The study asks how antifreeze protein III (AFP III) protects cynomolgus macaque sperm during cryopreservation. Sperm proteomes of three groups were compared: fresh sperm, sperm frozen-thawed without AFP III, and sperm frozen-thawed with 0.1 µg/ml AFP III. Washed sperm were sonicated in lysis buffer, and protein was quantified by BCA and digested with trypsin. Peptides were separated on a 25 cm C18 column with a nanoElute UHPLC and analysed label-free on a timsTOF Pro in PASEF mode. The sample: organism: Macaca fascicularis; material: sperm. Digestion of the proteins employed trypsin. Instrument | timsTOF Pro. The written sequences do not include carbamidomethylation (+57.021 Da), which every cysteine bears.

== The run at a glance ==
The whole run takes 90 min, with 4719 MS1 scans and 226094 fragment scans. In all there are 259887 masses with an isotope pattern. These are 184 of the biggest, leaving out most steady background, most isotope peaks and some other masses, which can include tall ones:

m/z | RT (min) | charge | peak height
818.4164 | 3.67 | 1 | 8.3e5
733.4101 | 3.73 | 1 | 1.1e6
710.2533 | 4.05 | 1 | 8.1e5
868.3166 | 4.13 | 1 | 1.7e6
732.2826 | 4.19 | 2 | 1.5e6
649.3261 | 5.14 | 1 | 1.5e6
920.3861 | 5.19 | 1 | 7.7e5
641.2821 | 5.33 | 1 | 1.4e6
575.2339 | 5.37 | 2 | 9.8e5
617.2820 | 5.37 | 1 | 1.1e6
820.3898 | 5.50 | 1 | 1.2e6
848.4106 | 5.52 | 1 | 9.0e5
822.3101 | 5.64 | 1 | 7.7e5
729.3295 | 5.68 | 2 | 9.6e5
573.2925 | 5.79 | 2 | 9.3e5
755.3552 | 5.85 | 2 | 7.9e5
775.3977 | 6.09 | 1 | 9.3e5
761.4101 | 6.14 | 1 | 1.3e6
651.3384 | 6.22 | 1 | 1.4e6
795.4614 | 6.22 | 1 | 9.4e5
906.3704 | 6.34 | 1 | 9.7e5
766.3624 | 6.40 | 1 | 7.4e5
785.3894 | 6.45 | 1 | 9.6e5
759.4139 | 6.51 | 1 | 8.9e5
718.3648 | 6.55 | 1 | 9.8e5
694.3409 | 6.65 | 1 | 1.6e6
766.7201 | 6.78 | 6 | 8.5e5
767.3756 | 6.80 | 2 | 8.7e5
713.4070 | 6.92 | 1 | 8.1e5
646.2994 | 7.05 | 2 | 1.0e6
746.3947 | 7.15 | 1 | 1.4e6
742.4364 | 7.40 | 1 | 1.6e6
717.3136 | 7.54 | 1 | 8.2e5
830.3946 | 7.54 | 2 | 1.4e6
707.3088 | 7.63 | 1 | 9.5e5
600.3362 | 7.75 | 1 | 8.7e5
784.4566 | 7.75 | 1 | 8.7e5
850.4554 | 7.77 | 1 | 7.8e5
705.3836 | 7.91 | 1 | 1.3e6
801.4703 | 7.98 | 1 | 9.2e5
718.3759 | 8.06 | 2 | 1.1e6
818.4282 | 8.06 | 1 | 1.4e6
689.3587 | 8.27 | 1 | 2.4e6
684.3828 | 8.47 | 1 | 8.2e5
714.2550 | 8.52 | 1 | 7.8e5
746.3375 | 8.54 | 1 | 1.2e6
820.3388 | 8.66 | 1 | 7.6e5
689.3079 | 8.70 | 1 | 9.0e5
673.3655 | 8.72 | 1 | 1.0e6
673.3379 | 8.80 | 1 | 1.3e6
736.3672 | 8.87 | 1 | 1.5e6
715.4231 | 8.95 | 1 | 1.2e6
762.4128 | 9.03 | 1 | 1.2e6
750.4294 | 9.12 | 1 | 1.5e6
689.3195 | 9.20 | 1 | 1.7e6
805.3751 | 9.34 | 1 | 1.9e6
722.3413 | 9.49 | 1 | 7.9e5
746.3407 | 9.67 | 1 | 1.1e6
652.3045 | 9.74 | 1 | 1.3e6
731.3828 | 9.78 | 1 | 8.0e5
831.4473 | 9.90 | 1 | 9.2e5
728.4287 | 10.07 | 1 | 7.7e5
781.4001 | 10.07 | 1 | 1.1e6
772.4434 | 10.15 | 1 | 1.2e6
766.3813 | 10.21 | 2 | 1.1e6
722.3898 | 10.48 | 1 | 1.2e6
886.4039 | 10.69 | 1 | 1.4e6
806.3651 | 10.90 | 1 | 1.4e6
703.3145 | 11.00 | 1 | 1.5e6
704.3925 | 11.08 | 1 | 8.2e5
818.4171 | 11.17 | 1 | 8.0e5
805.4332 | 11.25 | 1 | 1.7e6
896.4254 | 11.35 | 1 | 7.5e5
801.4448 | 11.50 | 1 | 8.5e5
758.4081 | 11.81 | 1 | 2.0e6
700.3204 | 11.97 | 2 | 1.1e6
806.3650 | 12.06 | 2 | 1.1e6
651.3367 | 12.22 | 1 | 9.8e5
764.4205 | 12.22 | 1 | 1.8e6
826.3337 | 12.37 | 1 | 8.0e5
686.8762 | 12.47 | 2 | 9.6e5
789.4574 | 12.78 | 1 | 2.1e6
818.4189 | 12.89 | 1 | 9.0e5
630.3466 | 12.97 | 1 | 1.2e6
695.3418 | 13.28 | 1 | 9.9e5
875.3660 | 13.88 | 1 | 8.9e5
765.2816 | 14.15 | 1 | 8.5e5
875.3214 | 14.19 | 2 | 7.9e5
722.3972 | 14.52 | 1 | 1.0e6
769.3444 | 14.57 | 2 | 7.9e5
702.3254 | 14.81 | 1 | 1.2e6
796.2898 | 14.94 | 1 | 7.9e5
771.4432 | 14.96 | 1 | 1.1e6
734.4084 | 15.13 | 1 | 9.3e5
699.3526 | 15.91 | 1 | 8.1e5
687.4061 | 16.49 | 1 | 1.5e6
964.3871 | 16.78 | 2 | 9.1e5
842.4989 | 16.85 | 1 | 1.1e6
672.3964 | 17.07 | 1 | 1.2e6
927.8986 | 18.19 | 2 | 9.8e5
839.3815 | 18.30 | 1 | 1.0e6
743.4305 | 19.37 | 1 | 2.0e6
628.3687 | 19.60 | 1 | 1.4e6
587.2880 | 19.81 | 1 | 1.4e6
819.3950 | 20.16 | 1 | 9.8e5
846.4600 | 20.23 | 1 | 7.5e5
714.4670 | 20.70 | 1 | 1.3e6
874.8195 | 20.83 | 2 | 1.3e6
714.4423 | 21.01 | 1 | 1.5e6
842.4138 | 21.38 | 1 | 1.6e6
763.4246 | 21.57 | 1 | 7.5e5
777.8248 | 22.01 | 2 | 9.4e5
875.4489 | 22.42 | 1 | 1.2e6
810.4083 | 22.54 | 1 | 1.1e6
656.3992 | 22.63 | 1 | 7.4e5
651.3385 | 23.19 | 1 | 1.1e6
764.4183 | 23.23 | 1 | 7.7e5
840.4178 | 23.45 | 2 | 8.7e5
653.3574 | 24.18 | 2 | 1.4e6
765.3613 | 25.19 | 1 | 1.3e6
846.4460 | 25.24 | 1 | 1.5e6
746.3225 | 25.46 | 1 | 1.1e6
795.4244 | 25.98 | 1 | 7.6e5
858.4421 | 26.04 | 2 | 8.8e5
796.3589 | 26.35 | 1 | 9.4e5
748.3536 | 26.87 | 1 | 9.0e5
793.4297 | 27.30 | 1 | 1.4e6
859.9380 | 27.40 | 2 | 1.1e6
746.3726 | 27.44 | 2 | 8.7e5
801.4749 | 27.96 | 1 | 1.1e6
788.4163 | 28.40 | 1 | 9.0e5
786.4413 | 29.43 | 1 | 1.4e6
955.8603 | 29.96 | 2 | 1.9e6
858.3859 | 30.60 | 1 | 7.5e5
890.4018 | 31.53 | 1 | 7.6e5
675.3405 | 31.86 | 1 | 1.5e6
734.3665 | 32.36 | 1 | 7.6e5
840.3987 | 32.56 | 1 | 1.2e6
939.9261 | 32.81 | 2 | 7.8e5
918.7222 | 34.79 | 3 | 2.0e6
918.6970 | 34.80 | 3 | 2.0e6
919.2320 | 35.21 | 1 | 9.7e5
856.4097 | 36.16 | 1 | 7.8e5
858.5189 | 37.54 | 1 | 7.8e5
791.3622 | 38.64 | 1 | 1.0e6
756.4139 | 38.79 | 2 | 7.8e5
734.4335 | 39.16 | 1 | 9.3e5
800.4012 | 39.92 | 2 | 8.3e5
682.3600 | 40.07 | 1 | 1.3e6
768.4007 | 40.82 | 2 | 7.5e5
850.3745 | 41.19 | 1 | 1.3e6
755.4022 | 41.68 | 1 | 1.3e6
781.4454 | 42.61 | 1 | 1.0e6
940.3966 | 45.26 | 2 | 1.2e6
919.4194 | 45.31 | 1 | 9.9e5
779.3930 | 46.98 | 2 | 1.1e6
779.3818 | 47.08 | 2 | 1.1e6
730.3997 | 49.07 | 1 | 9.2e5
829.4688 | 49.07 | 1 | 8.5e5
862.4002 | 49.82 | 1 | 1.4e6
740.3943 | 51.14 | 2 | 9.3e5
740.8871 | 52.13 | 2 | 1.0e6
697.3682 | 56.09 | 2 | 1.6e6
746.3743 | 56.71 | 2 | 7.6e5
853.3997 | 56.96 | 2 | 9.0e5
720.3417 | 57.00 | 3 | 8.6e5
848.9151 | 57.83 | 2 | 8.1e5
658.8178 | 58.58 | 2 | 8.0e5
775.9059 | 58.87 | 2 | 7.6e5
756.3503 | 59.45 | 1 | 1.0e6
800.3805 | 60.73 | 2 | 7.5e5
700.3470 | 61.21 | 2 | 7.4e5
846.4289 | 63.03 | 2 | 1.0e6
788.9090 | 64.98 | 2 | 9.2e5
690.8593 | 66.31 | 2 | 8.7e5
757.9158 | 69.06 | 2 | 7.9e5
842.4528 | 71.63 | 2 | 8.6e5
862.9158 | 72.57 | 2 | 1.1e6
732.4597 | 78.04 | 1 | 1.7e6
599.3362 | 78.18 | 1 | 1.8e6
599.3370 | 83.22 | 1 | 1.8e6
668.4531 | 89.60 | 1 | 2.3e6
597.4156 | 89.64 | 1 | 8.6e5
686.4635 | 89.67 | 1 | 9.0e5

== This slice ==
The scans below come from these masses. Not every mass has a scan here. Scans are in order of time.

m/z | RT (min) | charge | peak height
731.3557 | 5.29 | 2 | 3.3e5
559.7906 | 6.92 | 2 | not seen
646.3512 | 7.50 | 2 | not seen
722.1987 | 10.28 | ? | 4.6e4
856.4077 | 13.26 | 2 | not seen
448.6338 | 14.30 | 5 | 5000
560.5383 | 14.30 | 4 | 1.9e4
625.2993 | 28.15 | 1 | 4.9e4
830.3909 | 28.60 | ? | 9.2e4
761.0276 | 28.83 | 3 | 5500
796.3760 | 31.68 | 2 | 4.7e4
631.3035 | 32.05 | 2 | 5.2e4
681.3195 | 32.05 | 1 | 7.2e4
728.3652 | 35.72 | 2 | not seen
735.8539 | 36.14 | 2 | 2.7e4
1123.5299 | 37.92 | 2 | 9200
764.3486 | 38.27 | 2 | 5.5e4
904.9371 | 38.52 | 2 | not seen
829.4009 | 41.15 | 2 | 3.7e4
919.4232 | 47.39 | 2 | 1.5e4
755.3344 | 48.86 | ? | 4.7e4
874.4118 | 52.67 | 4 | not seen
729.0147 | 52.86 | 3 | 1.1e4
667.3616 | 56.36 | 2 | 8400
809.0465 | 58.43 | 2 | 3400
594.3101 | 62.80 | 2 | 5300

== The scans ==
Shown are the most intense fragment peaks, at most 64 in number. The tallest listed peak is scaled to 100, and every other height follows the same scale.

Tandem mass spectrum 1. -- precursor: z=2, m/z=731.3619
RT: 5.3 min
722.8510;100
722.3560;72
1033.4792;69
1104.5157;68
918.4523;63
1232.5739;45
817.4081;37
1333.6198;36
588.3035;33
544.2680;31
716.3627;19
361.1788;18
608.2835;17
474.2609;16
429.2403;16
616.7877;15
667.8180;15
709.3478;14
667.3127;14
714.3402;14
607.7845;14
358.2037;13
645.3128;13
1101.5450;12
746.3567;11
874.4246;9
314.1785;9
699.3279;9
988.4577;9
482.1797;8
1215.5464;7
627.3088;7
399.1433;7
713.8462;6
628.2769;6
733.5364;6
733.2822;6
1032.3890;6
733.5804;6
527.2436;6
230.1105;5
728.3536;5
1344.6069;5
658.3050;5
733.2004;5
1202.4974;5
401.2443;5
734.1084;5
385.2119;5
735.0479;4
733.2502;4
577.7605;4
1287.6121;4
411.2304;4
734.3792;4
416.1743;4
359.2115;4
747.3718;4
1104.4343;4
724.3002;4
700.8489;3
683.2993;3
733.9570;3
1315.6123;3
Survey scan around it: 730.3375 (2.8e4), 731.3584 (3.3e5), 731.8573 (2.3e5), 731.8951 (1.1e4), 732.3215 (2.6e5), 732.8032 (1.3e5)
Fragment assignments: 230.1105 TQ internal, 358.2037 b3, 361.1788 y3, 401.2443 a4, 411.2304 b4-H2O, 416.1743 TQAD internal, 429.2403 b4, 474.2609 y4, 527.2436 b5-NH3, 544.2680 b5, 588.3035 y5, 607.7845 y11-H2O 2+, 608.2835 y11-H2O 2+ M+1, 616.7877 y11 2+, 627.3088 b6-H2O, 645.3128 b6, 658.3050 y12-H2O 2+, 667.3127 y12 2+, 667.8180 y12 2+ M+1, 699.3279 y6-NH3, 716.3627 y6, 722.3560 precursor-H2O 2+, 722.8510 precursor-NH3 2+, 728.3536 b7-H2O, 746.3567 b7, 817.4081 y7, 874.4246 b8, 918.4523 y8, 988.4577 b9, 1033.4792 y9, 1101.5450 b10, 1104.5157 y10, 1215.5464 y11-NH3, 1232.5739 y11, 1287.6121 b12, 1315.6123 y12-H2O, 1333.6198 y12
Rank 1: KTQADTTQNLGER - 0.99

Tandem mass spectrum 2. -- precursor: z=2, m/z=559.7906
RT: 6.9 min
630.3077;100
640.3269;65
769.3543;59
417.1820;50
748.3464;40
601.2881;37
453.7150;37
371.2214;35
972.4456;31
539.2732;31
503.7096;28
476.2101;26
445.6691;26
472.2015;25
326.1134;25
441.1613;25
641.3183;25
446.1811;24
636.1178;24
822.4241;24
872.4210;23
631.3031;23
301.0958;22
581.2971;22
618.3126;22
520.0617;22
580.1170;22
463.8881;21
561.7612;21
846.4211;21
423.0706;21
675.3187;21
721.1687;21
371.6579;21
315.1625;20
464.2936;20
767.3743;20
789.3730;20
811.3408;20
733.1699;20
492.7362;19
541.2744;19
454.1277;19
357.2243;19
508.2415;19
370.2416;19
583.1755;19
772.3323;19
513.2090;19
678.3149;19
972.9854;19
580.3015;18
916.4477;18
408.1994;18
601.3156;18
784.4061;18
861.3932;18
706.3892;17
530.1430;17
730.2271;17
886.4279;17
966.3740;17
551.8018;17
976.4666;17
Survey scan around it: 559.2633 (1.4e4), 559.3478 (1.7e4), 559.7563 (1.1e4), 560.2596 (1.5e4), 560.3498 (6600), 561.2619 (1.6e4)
Fragment assignments: 453.7150 y8 2+, 539.2732 y5, 580.3015 b5, 640.3269 y6, 769.3543 y7, 784.4061 b7
Rank 1: VLHETGFSTK - 0.60

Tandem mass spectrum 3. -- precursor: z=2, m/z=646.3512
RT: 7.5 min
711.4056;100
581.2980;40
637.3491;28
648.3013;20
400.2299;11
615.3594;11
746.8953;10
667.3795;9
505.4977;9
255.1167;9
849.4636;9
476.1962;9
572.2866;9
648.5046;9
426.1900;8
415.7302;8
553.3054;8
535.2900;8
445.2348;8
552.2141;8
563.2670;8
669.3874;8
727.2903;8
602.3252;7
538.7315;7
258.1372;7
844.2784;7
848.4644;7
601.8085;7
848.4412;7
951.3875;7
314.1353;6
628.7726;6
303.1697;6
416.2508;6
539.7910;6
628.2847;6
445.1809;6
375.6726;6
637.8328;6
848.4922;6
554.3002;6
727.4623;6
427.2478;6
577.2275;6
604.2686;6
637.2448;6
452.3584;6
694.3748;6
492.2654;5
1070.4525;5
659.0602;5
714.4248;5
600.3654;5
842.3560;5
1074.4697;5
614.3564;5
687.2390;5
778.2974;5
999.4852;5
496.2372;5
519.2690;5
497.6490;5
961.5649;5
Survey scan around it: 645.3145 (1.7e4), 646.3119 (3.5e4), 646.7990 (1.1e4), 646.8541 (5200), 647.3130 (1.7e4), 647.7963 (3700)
Fragment assignments: 303.1697 y3, 314.1353 b3-NH3, 400.2299 y4, 415.7302 y8-H2O 2+, 553.3054 a5, 581.2980 b5, 614.3564 y6, 637.3491 precursor-H2O 2+, 637.8328 precursor-NH3 2+, 694.3748 y7-NH3, 711.4056 y7, 848.4644 y8
Rank 1: KSDLHPTLPAGR - 0.90

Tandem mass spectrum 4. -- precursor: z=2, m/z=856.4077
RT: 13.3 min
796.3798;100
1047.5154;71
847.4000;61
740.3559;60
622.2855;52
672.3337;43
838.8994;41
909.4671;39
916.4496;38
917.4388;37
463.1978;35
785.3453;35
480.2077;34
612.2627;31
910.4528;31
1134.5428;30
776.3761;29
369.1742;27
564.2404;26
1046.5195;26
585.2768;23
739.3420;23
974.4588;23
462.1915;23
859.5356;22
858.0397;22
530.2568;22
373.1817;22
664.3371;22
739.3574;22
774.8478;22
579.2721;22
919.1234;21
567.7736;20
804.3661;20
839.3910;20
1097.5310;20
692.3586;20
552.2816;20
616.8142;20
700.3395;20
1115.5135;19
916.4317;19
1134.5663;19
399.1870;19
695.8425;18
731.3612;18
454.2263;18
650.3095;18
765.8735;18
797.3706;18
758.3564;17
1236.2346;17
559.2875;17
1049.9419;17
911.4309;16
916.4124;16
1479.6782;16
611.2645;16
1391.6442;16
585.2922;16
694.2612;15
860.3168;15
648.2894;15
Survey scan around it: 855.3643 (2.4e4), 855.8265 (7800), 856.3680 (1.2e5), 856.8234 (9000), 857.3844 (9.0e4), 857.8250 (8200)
Fragment assignments: 462.1915 b4-H2O, 480.2077 b4, 579.2721 b5, 585.2922 y5, 616.8142 y12 2+, 648.2894 b6-H2O, 672.3337 y13-NH3 2+, 731.3612 y14 2+, 739.3574 y7, 765.8735 y15-H2O 2+, 774.8478 b15-NH3 2+, 785.3453 b7-H2O, 796.3798 y8, 847.4000 precursor-H2O 2+, 909.4671 y9, 916.4496 b8, 1046.5195 y10, 1391.6442 b13
Rank 1: YSTQVSHIGPGTYSSK - 0.99

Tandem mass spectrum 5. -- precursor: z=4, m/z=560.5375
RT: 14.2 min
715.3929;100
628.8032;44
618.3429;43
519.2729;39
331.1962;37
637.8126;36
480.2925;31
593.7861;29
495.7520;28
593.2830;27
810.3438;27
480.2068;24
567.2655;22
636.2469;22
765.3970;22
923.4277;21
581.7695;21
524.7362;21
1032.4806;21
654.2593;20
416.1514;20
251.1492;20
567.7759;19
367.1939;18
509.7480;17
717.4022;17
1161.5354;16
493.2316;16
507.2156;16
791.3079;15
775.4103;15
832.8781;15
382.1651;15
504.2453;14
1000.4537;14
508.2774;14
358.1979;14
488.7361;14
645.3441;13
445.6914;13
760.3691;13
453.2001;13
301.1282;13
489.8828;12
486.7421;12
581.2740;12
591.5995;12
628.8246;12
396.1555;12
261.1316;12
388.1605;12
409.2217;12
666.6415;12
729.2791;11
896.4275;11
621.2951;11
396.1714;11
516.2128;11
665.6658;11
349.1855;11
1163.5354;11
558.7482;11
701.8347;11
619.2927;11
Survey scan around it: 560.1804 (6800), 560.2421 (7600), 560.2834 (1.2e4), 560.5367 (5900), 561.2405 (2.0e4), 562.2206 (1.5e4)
Fragment assignments: 331.1962 y3, 358.1979 y7 2+, 416.1514 HYD internal, 519.2729 y5, 593.2830 b10-H2O 2+, 593.7861 b10-H2O 2+ M+1, 618.3429 y6, 628.8032 b11-H2O 2+, 637.8126 b11 2+, 715.3929 y7, 765.3970 b6
Rank 1: LLHTHYDHVSALHPVSTPSK - 0.90

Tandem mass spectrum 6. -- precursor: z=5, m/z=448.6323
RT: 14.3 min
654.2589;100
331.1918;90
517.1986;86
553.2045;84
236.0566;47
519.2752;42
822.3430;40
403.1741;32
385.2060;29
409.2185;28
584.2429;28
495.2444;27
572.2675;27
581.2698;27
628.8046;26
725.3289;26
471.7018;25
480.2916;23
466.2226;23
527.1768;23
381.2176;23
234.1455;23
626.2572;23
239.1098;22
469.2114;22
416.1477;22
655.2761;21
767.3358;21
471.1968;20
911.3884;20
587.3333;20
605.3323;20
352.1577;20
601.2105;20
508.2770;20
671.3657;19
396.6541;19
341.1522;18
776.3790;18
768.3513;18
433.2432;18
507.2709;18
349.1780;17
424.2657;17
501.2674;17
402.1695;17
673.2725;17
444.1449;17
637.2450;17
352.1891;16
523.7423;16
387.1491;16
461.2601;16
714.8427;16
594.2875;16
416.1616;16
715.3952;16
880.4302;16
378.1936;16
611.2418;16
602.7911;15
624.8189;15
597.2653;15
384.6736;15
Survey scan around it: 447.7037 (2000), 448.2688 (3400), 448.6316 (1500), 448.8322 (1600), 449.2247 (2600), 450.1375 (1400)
Same neutral mass as scan 5, in a different charge state and at about the same time. The peaks in common include that scan's y3, y5 and y7.
Fragment assignments: 234.1455 y2, 331.1918 y3, 501.2674 y5-H2O, 519.2752 y5, 628.8046 b11-H2O 2+, 671.3657 y13-H2O 2+, 715.3952 y7, 880.4302 b7
Rank 1: LLHTHYDHVSALHPVSTPSK - 0.90

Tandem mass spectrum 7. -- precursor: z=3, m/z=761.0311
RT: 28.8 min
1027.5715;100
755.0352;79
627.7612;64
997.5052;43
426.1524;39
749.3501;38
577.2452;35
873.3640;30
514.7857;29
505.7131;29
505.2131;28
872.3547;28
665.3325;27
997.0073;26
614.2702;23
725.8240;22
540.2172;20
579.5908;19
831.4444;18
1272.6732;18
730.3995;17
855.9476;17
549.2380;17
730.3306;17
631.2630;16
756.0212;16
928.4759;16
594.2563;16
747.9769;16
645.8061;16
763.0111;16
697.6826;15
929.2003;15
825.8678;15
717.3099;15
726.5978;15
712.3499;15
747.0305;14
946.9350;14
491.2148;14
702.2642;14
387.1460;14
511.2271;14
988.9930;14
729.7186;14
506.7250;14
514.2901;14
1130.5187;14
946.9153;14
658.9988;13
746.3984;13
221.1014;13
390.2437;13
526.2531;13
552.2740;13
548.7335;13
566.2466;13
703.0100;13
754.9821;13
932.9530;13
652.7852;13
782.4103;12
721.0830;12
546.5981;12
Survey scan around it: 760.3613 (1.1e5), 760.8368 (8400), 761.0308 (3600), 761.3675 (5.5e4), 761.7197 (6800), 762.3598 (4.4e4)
Fragment assignments: 387.1460 b6 2+, 426.1524 b3, 505.2131 b8 2+, 505.7131 b8 2+ M+1, 514.2901 y9 2+, 540.2172 b9-NH3 2+, 548.7335 b9 2+, 549.2380 b9 2+ M+1, 577.2452 b10 2+, 627.7612 b11 2+, 702.2642 b5, 717.3099 b13-NH3 2+, 725.8240 b13 2+, 730.3995 y6, 746.3984 y14-NH3 2+, 755.0352 precursor-H2O 3+, 831.4444 y7, 872.3547 b7, 873.3640 b7 M+1, 928.4759 y17 2+, 946.9350 b17 2+, 997.0073 y18 2+, 997.5052 y18 2+ M+1, 1027.5715 y9, 1272.6732 y12
Rank 1: CQHFEAVHSGTPVTNNLLEK - 0.99

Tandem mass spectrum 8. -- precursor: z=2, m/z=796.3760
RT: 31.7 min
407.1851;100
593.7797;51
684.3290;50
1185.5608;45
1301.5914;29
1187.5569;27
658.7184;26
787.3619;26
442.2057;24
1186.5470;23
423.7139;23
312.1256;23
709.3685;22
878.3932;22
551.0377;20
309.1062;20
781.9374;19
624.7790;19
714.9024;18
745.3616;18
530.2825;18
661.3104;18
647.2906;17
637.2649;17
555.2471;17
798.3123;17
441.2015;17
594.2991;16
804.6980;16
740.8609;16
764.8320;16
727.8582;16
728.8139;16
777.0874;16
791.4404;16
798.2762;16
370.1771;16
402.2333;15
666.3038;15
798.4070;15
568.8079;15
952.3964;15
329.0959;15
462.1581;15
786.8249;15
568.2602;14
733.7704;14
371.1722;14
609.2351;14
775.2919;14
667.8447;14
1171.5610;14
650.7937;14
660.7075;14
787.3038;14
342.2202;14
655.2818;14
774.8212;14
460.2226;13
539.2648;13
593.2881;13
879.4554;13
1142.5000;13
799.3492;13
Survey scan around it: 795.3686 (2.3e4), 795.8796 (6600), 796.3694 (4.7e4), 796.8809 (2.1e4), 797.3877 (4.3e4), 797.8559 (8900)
Fragment assignments: no ion series assigned
Rank 1: no peptide assigned

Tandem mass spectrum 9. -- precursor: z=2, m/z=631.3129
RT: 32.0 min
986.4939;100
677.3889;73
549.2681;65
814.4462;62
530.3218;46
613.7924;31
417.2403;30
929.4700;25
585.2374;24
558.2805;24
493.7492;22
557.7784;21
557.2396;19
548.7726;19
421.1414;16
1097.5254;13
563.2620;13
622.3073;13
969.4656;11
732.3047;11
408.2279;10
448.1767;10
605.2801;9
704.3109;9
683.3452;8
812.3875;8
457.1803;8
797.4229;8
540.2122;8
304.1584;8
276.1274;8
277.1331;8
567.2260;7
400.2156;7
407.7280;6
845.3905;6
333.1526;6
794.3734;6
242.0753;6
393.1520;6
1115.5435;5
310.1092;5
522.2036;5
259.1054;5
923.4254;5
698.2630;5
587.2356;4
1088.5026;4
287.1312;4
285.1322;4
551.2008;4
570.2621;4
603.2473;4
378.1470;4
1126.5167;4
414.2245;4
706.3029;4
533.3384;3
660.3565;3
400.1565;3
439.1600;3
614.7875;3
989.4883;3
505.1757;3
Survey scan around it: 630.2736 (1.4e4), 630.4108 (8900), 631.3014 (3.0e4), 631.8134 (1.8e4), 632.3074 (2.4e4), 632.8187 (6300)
Fragment assignments: 259.1054 b2-NH3, 276.1274 b2, 285.1322 HF internal, 287.1312 y2-NH3, 304.1584 y2, 310.1092 GDH internal, 333.1526 b3, 400.1565 DHF internal, 400.2156 y3-NH3, 407.7280 y6 2+, 417.2403 y3, 448.1767 b4, 457.1803 GDHF internal, 493.7492 y8 2+, 530.3218 y4, 548.7726 y9-H2O 2+, 549.2681 y9-NH3 2+, 557.2396 a5, 557.7784 y9 2+, 558.2805 y9 2+ M+1, 567.2260 b5-H2O, 585.2374 b5, 622.3073 precursor-H2O 2+, 660.3565 y5-NH3, 677.3889 y5, 704.3109 a6, 732.3047 b6, 797.4229 y6-NH3, 814.4462 y6, 845.3905 b7, 929.4700 y7, 969.4656 y8-NH3, 986.4939 y8, 1097.5254 y9-NH3
Rank 1: FQGDHFLLER - 0.99

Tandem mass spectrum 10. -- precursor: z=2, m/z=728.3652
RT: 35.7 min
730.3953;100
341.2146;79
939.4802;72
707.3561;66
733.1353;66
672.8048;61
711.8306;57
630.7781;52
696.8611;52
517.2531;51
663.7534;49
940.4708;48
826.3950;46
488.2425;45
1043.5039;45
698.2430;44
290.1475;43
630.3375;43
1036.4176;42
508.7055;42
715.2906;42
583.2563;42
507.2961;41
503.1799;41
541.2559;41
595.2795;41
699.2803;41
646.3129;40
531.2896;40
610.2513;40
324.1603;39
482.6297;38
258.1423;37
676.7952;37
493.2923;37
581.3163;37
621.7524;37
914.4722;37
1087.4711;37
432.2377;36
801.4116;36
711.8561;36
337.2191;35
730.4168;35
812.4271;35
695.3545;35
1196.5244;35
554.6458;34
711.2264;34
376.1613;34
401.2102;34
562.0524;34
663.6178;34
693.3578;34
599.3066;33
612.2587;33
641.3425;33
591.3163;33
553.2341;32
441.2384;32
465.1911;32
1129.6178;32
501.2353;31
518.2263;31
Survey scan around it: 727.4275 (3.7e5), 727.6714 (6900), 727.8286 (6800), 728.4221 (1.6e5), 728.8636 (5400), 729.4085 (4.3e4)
Fragment assignments: no ion series assigned
Rank 1: unassigned

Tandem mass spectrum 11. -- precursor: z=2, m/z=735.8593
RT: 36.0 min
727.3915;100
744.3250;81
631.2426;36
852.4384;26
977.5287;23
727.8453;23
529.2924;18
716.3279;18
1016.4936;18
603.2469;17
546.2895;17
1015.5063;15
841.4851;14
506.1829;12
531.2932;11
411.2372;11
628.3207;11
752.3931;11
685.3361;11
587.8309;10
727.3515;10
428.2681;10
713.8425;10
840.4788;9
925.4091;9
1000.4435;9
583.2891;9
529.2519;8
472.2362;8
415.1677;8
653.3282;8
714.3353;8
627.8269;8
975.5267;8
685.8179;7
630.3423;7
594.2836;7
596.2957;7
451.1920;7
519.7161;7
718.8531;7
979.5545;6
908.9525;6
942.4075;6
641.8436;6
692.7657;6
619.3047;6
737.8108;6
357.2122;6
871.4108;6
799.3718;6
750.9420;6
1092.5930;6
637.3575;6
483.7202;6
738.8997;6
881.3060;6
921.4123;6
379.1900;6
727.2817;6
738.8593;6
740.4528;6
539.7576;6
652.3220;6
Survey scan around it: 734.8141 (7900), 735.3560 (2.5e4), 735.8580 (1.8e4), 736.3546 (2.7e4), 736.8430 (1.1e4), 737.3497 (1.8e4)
Fragment assignments: 357.2122 y3-H2O, 415.1677 YNH internal, 529.2924 y5, 546.2895 y10 2+, 596.2957 b11-H2O 2+, 603.2469 a5, 619.3047 y11-NH3 2+, 627.8269 y11 2+, 630.3423 y6, 631.2426 b5, 685.3361 y12 2+, 716.3279 a6, 727.3515 precursor-NH3 2+, 727.3915 y7, 744.3250 b6, 840.4788 y8, 925.4091 b8-NH3, 977.5287 y9
Rank 1: TDYNHLPTGPLDK - 0.99

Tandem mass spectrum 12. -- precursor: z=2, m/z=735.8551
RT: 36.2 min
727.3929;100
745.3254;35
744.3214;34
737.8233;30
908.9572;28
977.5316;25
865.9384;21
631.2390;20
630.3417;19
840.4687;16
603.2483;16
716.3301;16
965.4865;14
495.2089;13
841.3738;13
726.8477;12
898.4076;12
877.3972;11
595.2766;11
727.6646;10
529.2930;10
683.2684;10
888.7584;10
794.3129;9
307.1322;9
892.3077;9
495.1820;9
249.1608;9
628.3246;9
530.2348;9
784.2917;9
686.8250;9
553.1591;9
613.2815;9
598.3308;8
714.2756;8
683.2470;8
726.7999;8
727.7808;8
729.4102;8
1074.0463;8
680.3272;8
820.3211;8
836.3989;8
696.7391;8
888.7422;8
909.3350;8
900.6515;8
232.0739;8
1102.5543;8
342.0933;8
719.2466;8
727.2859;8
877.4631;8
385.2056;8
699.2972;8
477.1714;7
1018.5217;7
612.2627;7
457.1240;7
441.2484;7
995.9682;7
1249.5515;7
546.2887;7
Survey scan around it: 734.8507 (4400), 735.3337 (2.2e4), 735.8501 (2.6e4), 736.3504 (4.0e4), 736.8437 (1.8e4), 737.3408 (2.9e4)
The same precursor as scan 11 and at about the same time. Recurring here: scan 11's b5, b6, y5, y6, y7, y8, y9 and y10 2+.
Fragment assignments: 529.2930 y5, 546.2887 y10 2+, 603.2483 a5, 630.3417 y6, 631.2390 b5, 716.3301 a6, 726.8477 precursor-H2O 2+, 727.3929 y7, 744.3214 b6, 840.4687 y8, 841.3738 b7, 977.5316 y9
Rank 1: TDYNHLPTGPLDK - 0.99

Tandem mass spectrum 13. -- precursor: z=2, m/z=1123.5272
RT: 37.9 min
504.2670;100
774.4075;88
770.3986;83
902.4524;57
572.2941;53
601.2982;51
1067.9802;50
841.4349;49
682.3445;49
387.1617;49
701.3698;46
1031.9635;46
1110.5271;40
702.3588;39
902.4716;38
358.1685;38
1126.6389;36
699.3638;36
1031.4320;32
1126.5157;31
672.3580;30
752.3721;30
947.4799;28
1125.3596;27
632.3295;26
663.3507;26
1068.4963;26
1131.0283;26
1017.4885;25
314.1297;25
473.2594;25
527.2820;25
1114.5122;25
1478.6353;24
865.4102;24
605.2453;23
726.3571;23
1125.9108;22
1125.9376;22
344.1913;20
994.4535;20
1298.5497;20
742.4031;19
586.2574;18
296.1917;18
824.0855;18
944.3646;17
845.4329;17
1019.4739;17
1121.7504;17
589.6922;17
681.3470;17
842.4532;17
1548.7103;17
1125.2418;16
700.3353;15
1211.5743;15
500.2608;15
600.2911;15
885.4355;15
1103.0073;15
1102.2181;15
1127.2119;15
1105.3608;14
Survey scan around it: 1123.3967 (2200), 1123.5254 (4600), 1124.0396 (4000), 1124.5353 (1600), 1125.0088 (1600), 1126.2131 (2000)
Fragment assignments: 504.2670 y4, 600.2911 b7, 632.3295 y5, 681.3470 b8-H2O, 699.3638 b8, 742.4031 a9, 770.3986 b9, 774.4075 y7, 841.4349 b10, 845.4329 y8, 865.4102 y17-H2O 2+, 885.4355 y9-NH3, 902.4716 y9, 994.4535 y20-NH3 2+, 1017.4885 y10, 1114.5122 precursor-H2O 2+, 1211.5743 b13-H2O
Rank 1: LAGEGATVAACDLDGAAAQETVR - 0.90

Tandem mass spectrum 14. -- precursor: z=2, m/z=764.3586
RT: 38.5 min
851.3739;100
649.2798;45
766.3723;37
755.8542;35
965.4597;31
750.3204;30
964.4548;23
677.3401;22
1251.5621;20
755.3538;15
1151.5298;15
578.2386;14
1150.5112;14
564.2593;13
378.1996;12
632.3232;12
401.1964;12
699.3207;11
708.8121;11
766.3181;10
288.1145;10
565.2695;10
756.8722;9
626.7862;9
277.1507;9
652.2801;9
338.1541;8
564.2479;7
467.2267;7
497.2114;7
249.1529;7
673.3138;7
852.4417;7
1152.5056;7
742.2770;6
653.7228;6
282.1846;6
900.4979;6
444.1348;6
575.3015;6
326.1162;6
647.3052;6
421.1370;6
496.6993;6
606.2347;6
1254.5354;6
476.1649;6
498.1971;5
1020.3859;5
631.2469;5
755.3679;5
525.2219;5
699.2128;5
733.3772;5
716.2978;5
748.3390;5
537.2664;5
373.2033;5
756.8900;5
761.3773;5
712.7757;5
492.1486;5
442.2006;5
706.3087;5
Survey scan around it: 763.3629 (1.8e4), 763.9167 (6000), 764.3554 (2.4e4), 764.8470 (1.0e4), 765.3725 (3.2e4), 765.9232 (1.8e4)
Fragment assignments: 249.1529 a2, 277.1507 b2, 288.1145 TGE internal, 378.1996 b3, 401.1964 TGEI internal, 564.2593 b5, 578.2386 y4, 649.2798 y5, 677.3401 b6, 750.3204 y6, 755.3538 precursor-H2O 2+, 851.3739 y7, 964.4548 y8, 1150.5112 y10, 1251.5621 y11
Rank 1: LYTGEITTACWGR - 0.99

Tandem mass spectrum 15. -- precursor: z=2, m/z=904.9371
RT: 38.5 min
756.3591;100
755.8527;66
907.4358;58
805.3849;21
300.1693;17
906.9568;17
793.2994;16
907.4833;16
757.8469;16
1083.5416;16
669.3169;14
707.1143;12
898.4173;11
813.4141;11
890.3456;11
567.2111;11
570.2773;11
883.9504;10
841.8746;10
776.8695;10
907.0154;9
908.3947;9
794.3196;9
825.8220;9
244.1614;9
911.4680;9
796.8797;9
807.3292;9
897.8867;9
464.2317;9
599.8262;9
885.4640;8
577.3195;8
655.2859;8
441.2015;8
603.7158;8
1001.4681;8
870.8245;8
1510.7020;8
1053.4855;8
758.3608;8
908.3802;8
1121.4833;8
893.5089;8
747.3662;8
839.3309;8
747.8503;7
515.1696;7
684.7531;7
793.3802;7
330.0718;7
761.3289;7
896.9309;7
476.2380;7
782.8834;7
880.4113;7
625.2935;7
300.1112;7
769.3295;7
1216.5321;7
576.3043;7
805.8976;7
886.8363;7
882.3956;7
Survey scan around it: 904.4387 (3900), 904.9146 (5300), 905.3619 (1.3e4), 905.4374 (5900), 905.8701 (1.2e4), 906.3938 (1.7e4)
Fragment assignments: 576.3043 y5, 669.3169 b7, 755.8527 y15 2+, 756.3591 y15 2+ M+1, 793.3802 y7-NH3, 796.8797 y16-NH3 2+, 805.3849 y16 2+, 880.4113 b10-H2O, 898.4173 b10, 911.4680 y8, 1053.4855 b12-NH3, 1083.5416 y10, 1216.5321 b13-NH3, 1510.7020 y15
Rank 1: AQVPDSAGTATAYLCGVK - 0.55

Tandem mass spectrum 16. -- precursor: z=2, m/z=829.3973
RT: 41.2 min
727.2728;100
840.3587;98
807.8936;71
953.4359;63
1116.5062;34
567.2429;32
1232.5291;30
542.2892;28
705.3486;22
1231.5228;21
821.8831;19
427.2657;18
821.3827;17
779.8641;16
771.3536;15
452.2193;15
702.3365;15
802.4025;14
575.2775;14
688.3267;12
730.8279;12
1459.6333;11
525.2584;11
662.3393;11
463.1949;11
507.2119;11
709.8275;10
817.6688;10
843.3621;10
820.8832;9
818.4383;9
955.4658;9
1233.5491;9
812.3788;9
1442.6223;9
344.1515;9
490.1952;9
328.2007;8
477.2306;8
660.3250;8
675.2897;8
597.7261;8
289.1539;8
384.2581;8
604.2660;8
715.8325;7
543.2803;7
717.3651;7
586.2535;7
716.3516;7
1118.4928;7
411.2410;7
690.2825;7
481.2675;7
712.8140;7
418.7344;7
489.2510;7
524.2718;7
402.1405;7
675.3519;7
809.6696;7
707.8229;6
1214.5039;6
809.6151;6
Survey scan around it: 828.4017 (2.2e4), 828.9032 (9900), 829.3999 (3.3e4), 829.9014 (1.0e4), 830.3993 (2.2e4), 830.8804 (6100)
Fragment assignments: 289.1539 y2, 344.1515 GK[Carbamyl]D internal, 427.2657 b4, 452.2193 y3, 477.2306 y7 2+, 507.2119 GK[Carbamyl]DY internal, 524.2718 b5-H2O, 525.2584 b5-NH3, 542.2892 b5, 567.2429 y4, 688.3267 b6-NH3, 705.3486 b6, 727.2728 y5, 771.3536 y12-NH3 2+, 779.8641 y12 2+, 818.4383 b7, 820.8832 precursor-NH3 2+, 821.3827 precursor-NH3 2+ M+1, 821.8831 precursor-NH3 2+ M+2, 840.3587 y6, 953.4359 y7, 1116.5062 y8, 1214.5039 y9-NH3, 1231.5228 y9, 1232.5291 y9 M+1, 1442.6223 y11-NH3, 1459.6333 y11
Rank 1: VVGK[Carbamyl]DYLLCDYNR - 0.90

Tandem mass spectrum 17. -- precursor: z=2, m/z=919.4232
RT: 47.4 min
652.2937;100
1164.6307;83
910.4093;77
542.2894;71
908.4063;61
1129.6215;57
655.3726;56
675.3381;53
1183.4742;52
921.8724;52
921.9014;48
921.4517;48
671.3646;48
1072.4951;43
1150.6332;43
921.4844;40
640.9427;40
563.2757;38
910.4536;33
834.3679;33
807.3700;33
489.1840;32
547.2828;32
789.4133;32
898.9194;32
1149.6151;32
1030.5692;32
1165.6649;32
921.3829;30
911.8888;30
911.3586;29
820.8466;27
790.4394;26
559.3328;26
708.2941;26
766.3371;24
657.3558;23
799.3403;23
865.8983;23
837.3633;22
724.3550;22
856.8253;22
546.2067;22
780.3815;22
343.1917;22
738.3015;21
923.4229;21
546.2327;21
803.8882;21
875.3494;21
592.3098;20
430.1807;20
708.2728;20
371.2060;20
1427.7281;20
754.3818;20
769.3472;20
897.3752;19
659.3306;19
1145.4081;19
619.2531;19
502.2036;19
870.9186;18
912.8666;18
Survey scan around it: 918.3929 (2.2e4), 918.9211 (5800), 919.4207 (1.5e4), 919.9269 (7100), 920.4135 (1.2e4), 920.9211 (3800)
Fragment assignments: 542.2894 b6, 652.2937 y5, 655.3726 b7, 766.3371 y6, 834.3679 y15 2+, 837.3633 y7, 908.4063 y8, 910.4093 precursor-H2O 2+, 1072.4951 b11, 1183.4742 y10
Rank 1: GIAQTALDCAANYAENR - 0.60

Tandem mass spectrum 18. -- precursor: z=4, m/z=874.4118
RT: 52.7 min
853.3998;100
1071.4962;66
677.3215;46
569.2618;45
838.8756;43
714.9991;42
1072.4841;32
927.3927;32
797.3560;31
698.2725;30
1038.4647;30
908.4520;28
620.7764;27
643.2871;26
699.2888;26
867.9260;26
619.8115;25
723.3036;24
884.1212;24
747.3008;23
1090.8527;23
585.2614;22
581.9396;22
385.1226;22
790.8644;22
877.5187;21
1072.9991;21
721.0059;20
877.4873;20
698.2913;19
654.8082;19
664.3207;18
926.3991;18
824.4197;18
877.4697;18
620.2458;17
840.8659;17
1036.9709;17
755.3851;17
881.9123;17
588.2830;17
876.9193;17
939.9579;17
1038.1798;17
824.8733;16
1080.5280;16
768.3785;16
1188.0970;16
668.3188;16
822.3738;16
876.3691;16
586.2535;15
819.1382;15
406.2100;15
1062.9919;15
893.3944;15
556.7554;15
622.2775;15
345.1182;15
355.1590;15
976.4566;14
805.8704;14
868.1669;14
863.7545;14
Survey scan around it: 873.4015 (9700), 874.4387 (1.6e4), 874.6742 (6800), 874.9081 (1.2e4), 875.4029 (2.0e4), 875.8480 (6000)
Fragment assignments: 385.1226 b3, 406.2100 y3, 569.2618 y15 3+, 585.2614 b10 2+, 620.7764 b11 2+, 668.3188 b12-H2O 2+, 677.3215 b12 2+, 698.2913 b6, 797.3560 b7, 838.8756 b15 2+, 853.3998 y15 2+, 876.3691 y7-NH3, 893.3944 y7, 926.3991 b8, 1062.9919 y19-NH3 2+, 1071.4962 y19 2+, 1090.8527 y29 3+
Rank 1: SHCIAEVEKDAIPEN[Ammonia-loss]LPPLTADFAEDKDVCK - 0.40

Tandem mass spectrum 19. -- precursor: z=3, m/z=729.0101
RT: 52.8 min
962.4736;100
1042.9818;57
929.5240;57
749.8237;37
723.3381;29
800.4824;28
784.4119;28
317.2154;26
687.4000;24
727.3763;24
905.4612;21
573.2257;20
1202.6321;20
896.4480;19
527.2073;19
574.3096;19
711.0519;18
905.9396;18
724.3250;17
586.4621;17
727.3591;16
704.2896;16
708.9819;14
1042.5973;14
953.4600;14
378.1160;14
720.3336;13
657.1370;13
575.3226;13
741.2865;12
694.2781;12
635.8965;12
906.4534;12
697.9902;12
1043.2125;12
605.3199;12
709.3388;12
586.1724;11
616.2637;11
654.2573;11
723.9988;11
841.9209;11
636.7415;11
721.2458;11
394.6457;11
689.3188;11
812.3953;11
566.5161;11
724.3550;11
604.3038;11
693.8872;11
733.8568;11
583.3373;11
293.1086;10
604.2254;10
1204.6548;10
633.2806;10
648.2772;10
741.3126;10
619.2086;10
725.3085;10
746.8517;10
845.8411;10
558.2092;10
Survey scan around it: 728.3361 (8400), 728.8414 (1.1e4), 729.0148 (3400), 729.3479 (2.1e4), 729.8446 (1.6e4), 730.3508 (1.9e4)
Fragment assignments: 317.2154 y3, 574.3096 y5, 619.2086 b5, 687.4000 y6, 723.3381 precursor-NH3 3+, 727.3763 y12 2+, 741.3126 b12-NH3 2+, 749.8237 b12 2+, 800.4824 y7, 896.4480 y15-NH3 2+, 929.5240 y8, 953.4600 y16-H2O 2+, 962.4736 y16 2+, 1042.5973 y9, 1202.6321 y10
Rank 1: TCDQNLNHCLELIEQVAK - 0.99

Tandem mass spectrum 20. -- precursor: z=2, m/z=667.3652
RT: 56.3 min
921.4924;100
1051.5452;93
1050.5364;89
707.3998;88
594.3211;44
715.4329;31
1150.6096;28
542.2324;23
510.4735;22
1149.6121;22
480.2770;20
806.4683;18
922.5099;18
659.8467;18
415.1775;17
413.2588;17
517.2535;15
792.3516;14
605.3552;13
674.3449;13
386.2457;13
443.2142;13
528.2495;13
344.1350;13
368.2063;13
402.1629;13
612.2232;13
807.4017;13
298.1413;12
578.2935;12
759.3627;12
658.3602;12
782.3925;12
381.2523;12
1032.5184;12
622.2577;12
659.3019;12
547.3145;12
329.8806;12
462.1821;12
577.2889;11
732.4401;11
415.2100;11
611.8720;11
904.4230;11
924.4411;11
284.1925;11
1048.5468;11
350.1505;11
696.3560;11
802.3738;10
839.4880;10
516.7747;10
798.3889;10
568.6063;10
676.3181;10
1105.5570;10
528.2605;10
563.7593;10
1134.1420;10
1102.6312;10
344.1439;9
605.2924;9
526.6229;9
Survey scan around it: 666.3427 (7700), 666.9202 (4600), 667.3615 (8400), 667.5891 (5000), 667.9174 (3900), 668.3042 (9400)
Fragment assignments: 284.1925 b3, 344.1439 VED internal, 480.2770 y4, 517.2535 y9-NH3 2+, 528.2605 b5, 577.2889 y5-NH3, 594.3211 y5, 658.3602 precursor-H2O 2+, 707.3998 y6, 806.4683 y7, 921.4924 y8, 1032.5184 y9-H2O, 1050.5364 y9, 1051.5452 y9 M+1, 1149.6121 y10, 1150.6096 y10 M+1
Rank 1: ALVEDVINYAVK - 0.99

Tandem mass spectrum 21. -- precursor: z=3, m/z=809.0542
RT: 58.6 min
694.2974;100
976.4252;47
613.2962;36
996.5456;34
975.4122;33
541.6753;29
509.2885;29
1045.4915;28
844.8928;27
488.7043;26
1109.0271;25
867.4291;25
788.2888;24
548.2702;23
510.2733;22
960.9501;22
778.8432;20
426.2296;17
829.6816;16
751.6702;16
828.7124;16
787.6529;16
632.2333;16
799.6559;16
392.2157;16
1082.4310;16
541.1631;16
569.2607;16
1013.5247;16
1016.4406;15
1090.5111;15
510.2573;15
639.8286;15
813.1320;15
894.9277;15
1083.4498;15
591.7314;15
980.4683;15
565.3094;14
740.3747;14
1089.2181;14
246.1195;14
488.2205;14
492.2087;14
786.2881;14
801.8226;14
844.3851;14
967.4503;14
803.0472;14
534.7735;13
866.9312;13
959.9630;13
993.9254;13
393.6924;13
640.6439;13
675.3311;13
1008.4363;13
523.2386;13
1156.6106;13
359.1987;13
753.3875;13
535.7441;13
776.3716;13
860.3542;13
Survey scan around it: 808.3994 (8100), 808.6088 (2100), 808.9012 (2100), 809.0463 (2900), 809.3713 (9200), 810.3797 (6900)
Fragment assignments: no ion series assigned
Rank 1: none found

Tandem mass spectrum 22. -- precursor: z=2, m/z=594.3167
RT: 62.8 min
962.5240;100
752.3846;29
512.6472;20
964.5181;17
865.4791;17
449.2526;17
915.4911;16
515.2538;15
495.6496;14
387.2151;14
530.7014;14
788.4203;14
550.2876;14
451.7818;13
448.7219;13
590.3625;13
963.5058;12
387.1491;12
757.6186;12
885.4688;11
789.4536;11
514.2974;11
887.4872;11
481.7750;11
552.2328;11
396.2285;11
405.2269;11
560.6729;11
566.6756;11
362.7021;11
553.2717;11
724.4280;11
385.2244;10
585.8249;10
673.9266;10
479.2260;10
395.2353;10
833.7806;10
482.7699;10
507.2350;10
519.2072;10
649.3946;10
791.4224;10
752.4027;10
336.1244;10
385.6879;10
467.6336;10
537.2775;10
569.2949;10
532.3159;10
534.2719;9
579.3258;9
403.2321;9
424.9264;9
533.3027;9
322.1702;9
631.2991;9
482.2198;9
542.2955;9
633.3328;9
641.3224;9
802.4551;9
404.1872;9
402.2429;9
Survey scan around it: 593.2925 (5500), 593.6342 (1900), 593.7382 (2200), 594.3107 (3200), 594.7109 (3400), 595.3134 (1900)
Fragment assignments: 403.2321 y3, 481.7750 y8 2+, 537.2775 y9-NH3 2+, 550.2876 y4, 633.3328 y5-H2O, 752.4027 y6, 865.4791 y7, 962.5240 y8
Rank 1: PQPITTFQQK - 0.98

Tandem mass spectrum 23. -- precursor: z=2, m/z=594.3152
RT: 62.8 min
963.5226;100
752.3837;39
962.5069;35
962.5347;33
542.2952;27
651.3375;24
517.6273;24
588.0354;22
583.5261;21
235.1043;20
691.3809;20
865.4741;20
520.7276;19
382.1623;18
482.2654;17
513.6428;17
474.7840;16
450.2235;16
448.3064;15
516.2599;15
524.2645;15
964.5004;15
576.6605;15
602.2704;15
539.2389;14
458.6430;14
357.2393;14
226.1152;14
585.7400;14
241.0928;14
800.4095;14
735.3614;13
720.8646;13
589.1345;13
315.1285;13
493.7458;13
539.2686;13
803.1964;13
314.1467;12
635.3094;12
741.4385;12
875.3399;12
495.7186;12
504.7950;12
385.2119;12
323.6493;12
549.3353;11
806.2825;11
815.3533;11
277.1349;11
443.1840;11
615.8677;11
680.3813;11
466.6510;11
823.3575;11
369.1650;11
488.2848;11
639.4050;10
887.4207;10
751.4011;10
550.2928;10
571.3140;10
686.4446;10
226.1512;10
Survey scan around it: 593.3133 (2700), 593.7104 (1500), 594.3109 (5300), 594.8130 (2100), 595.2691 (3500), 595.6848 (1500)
The same precursor as scan 22 and at about the same time. Shared peaks include that scan's y4, y7 and y8.
Fragment assignments: 226.1152 b2, 385.2119 y3-H2O, 550.2928 y4, 651.3375 y5, 735.3614 y6-NH3, 752.3837 y6, 865.4741 y7, 962.5347 y8
Rank 1: PQPITTFQQK - 0.85

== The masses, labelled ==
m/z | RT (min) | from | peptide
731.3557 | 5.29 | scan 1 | KTQADTTQNLGER
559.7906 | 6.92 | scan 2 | VLHETGFSTK (uncertain)
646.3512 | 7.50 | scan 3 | KSDLHPTLPAGR
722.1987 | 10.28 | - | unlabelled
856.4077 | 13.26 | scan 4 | YSTQVSHIGPGTYSSK
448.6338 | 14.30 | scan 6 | LLHTHYDHVSALHPVSTPSK
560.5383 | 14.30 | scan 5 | LLHTHYDHVSALHPVSTPSK
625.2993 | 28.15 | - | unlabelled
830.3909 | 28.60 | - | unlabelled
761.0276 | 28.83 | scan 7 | CQHFEAVHSGTPVTNNLLEK
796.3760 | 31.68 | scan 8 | unlabelled
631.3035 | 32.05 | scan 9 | FQGDHFLLER
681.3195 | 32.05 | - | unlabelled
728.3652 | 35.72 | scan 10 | unlabelled
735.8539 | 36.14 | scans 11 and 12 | TDYNHLPTGPLDK
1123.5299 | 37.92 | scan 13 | LAGEGATVAACDLDGAAAQETVR
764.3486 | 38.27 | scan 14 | LYTGEITTACWGR
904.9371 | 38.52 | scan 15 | AQVPDSAGTATAYLCGVK (uncertain)
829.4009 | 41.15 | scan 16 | VVGK[Carbamyl]DYLLCDYNR
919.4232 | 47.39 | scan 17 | GIAQTALDCAANYAENR (uncertain)
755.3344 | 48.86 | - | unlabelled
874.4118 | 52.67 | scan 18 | SHCIAEVEKDAIPEN[Ammonia-loss]LPPLTADFAEDKDVCK (only a guess)
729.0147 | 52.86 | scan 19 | TCDQNLNHCLELIEQVAK
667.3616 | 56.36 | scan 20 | ALVEDVINYAVK
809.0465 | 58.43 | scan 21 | unlabelled
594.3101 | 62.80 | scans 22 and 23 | PQPITTFQQK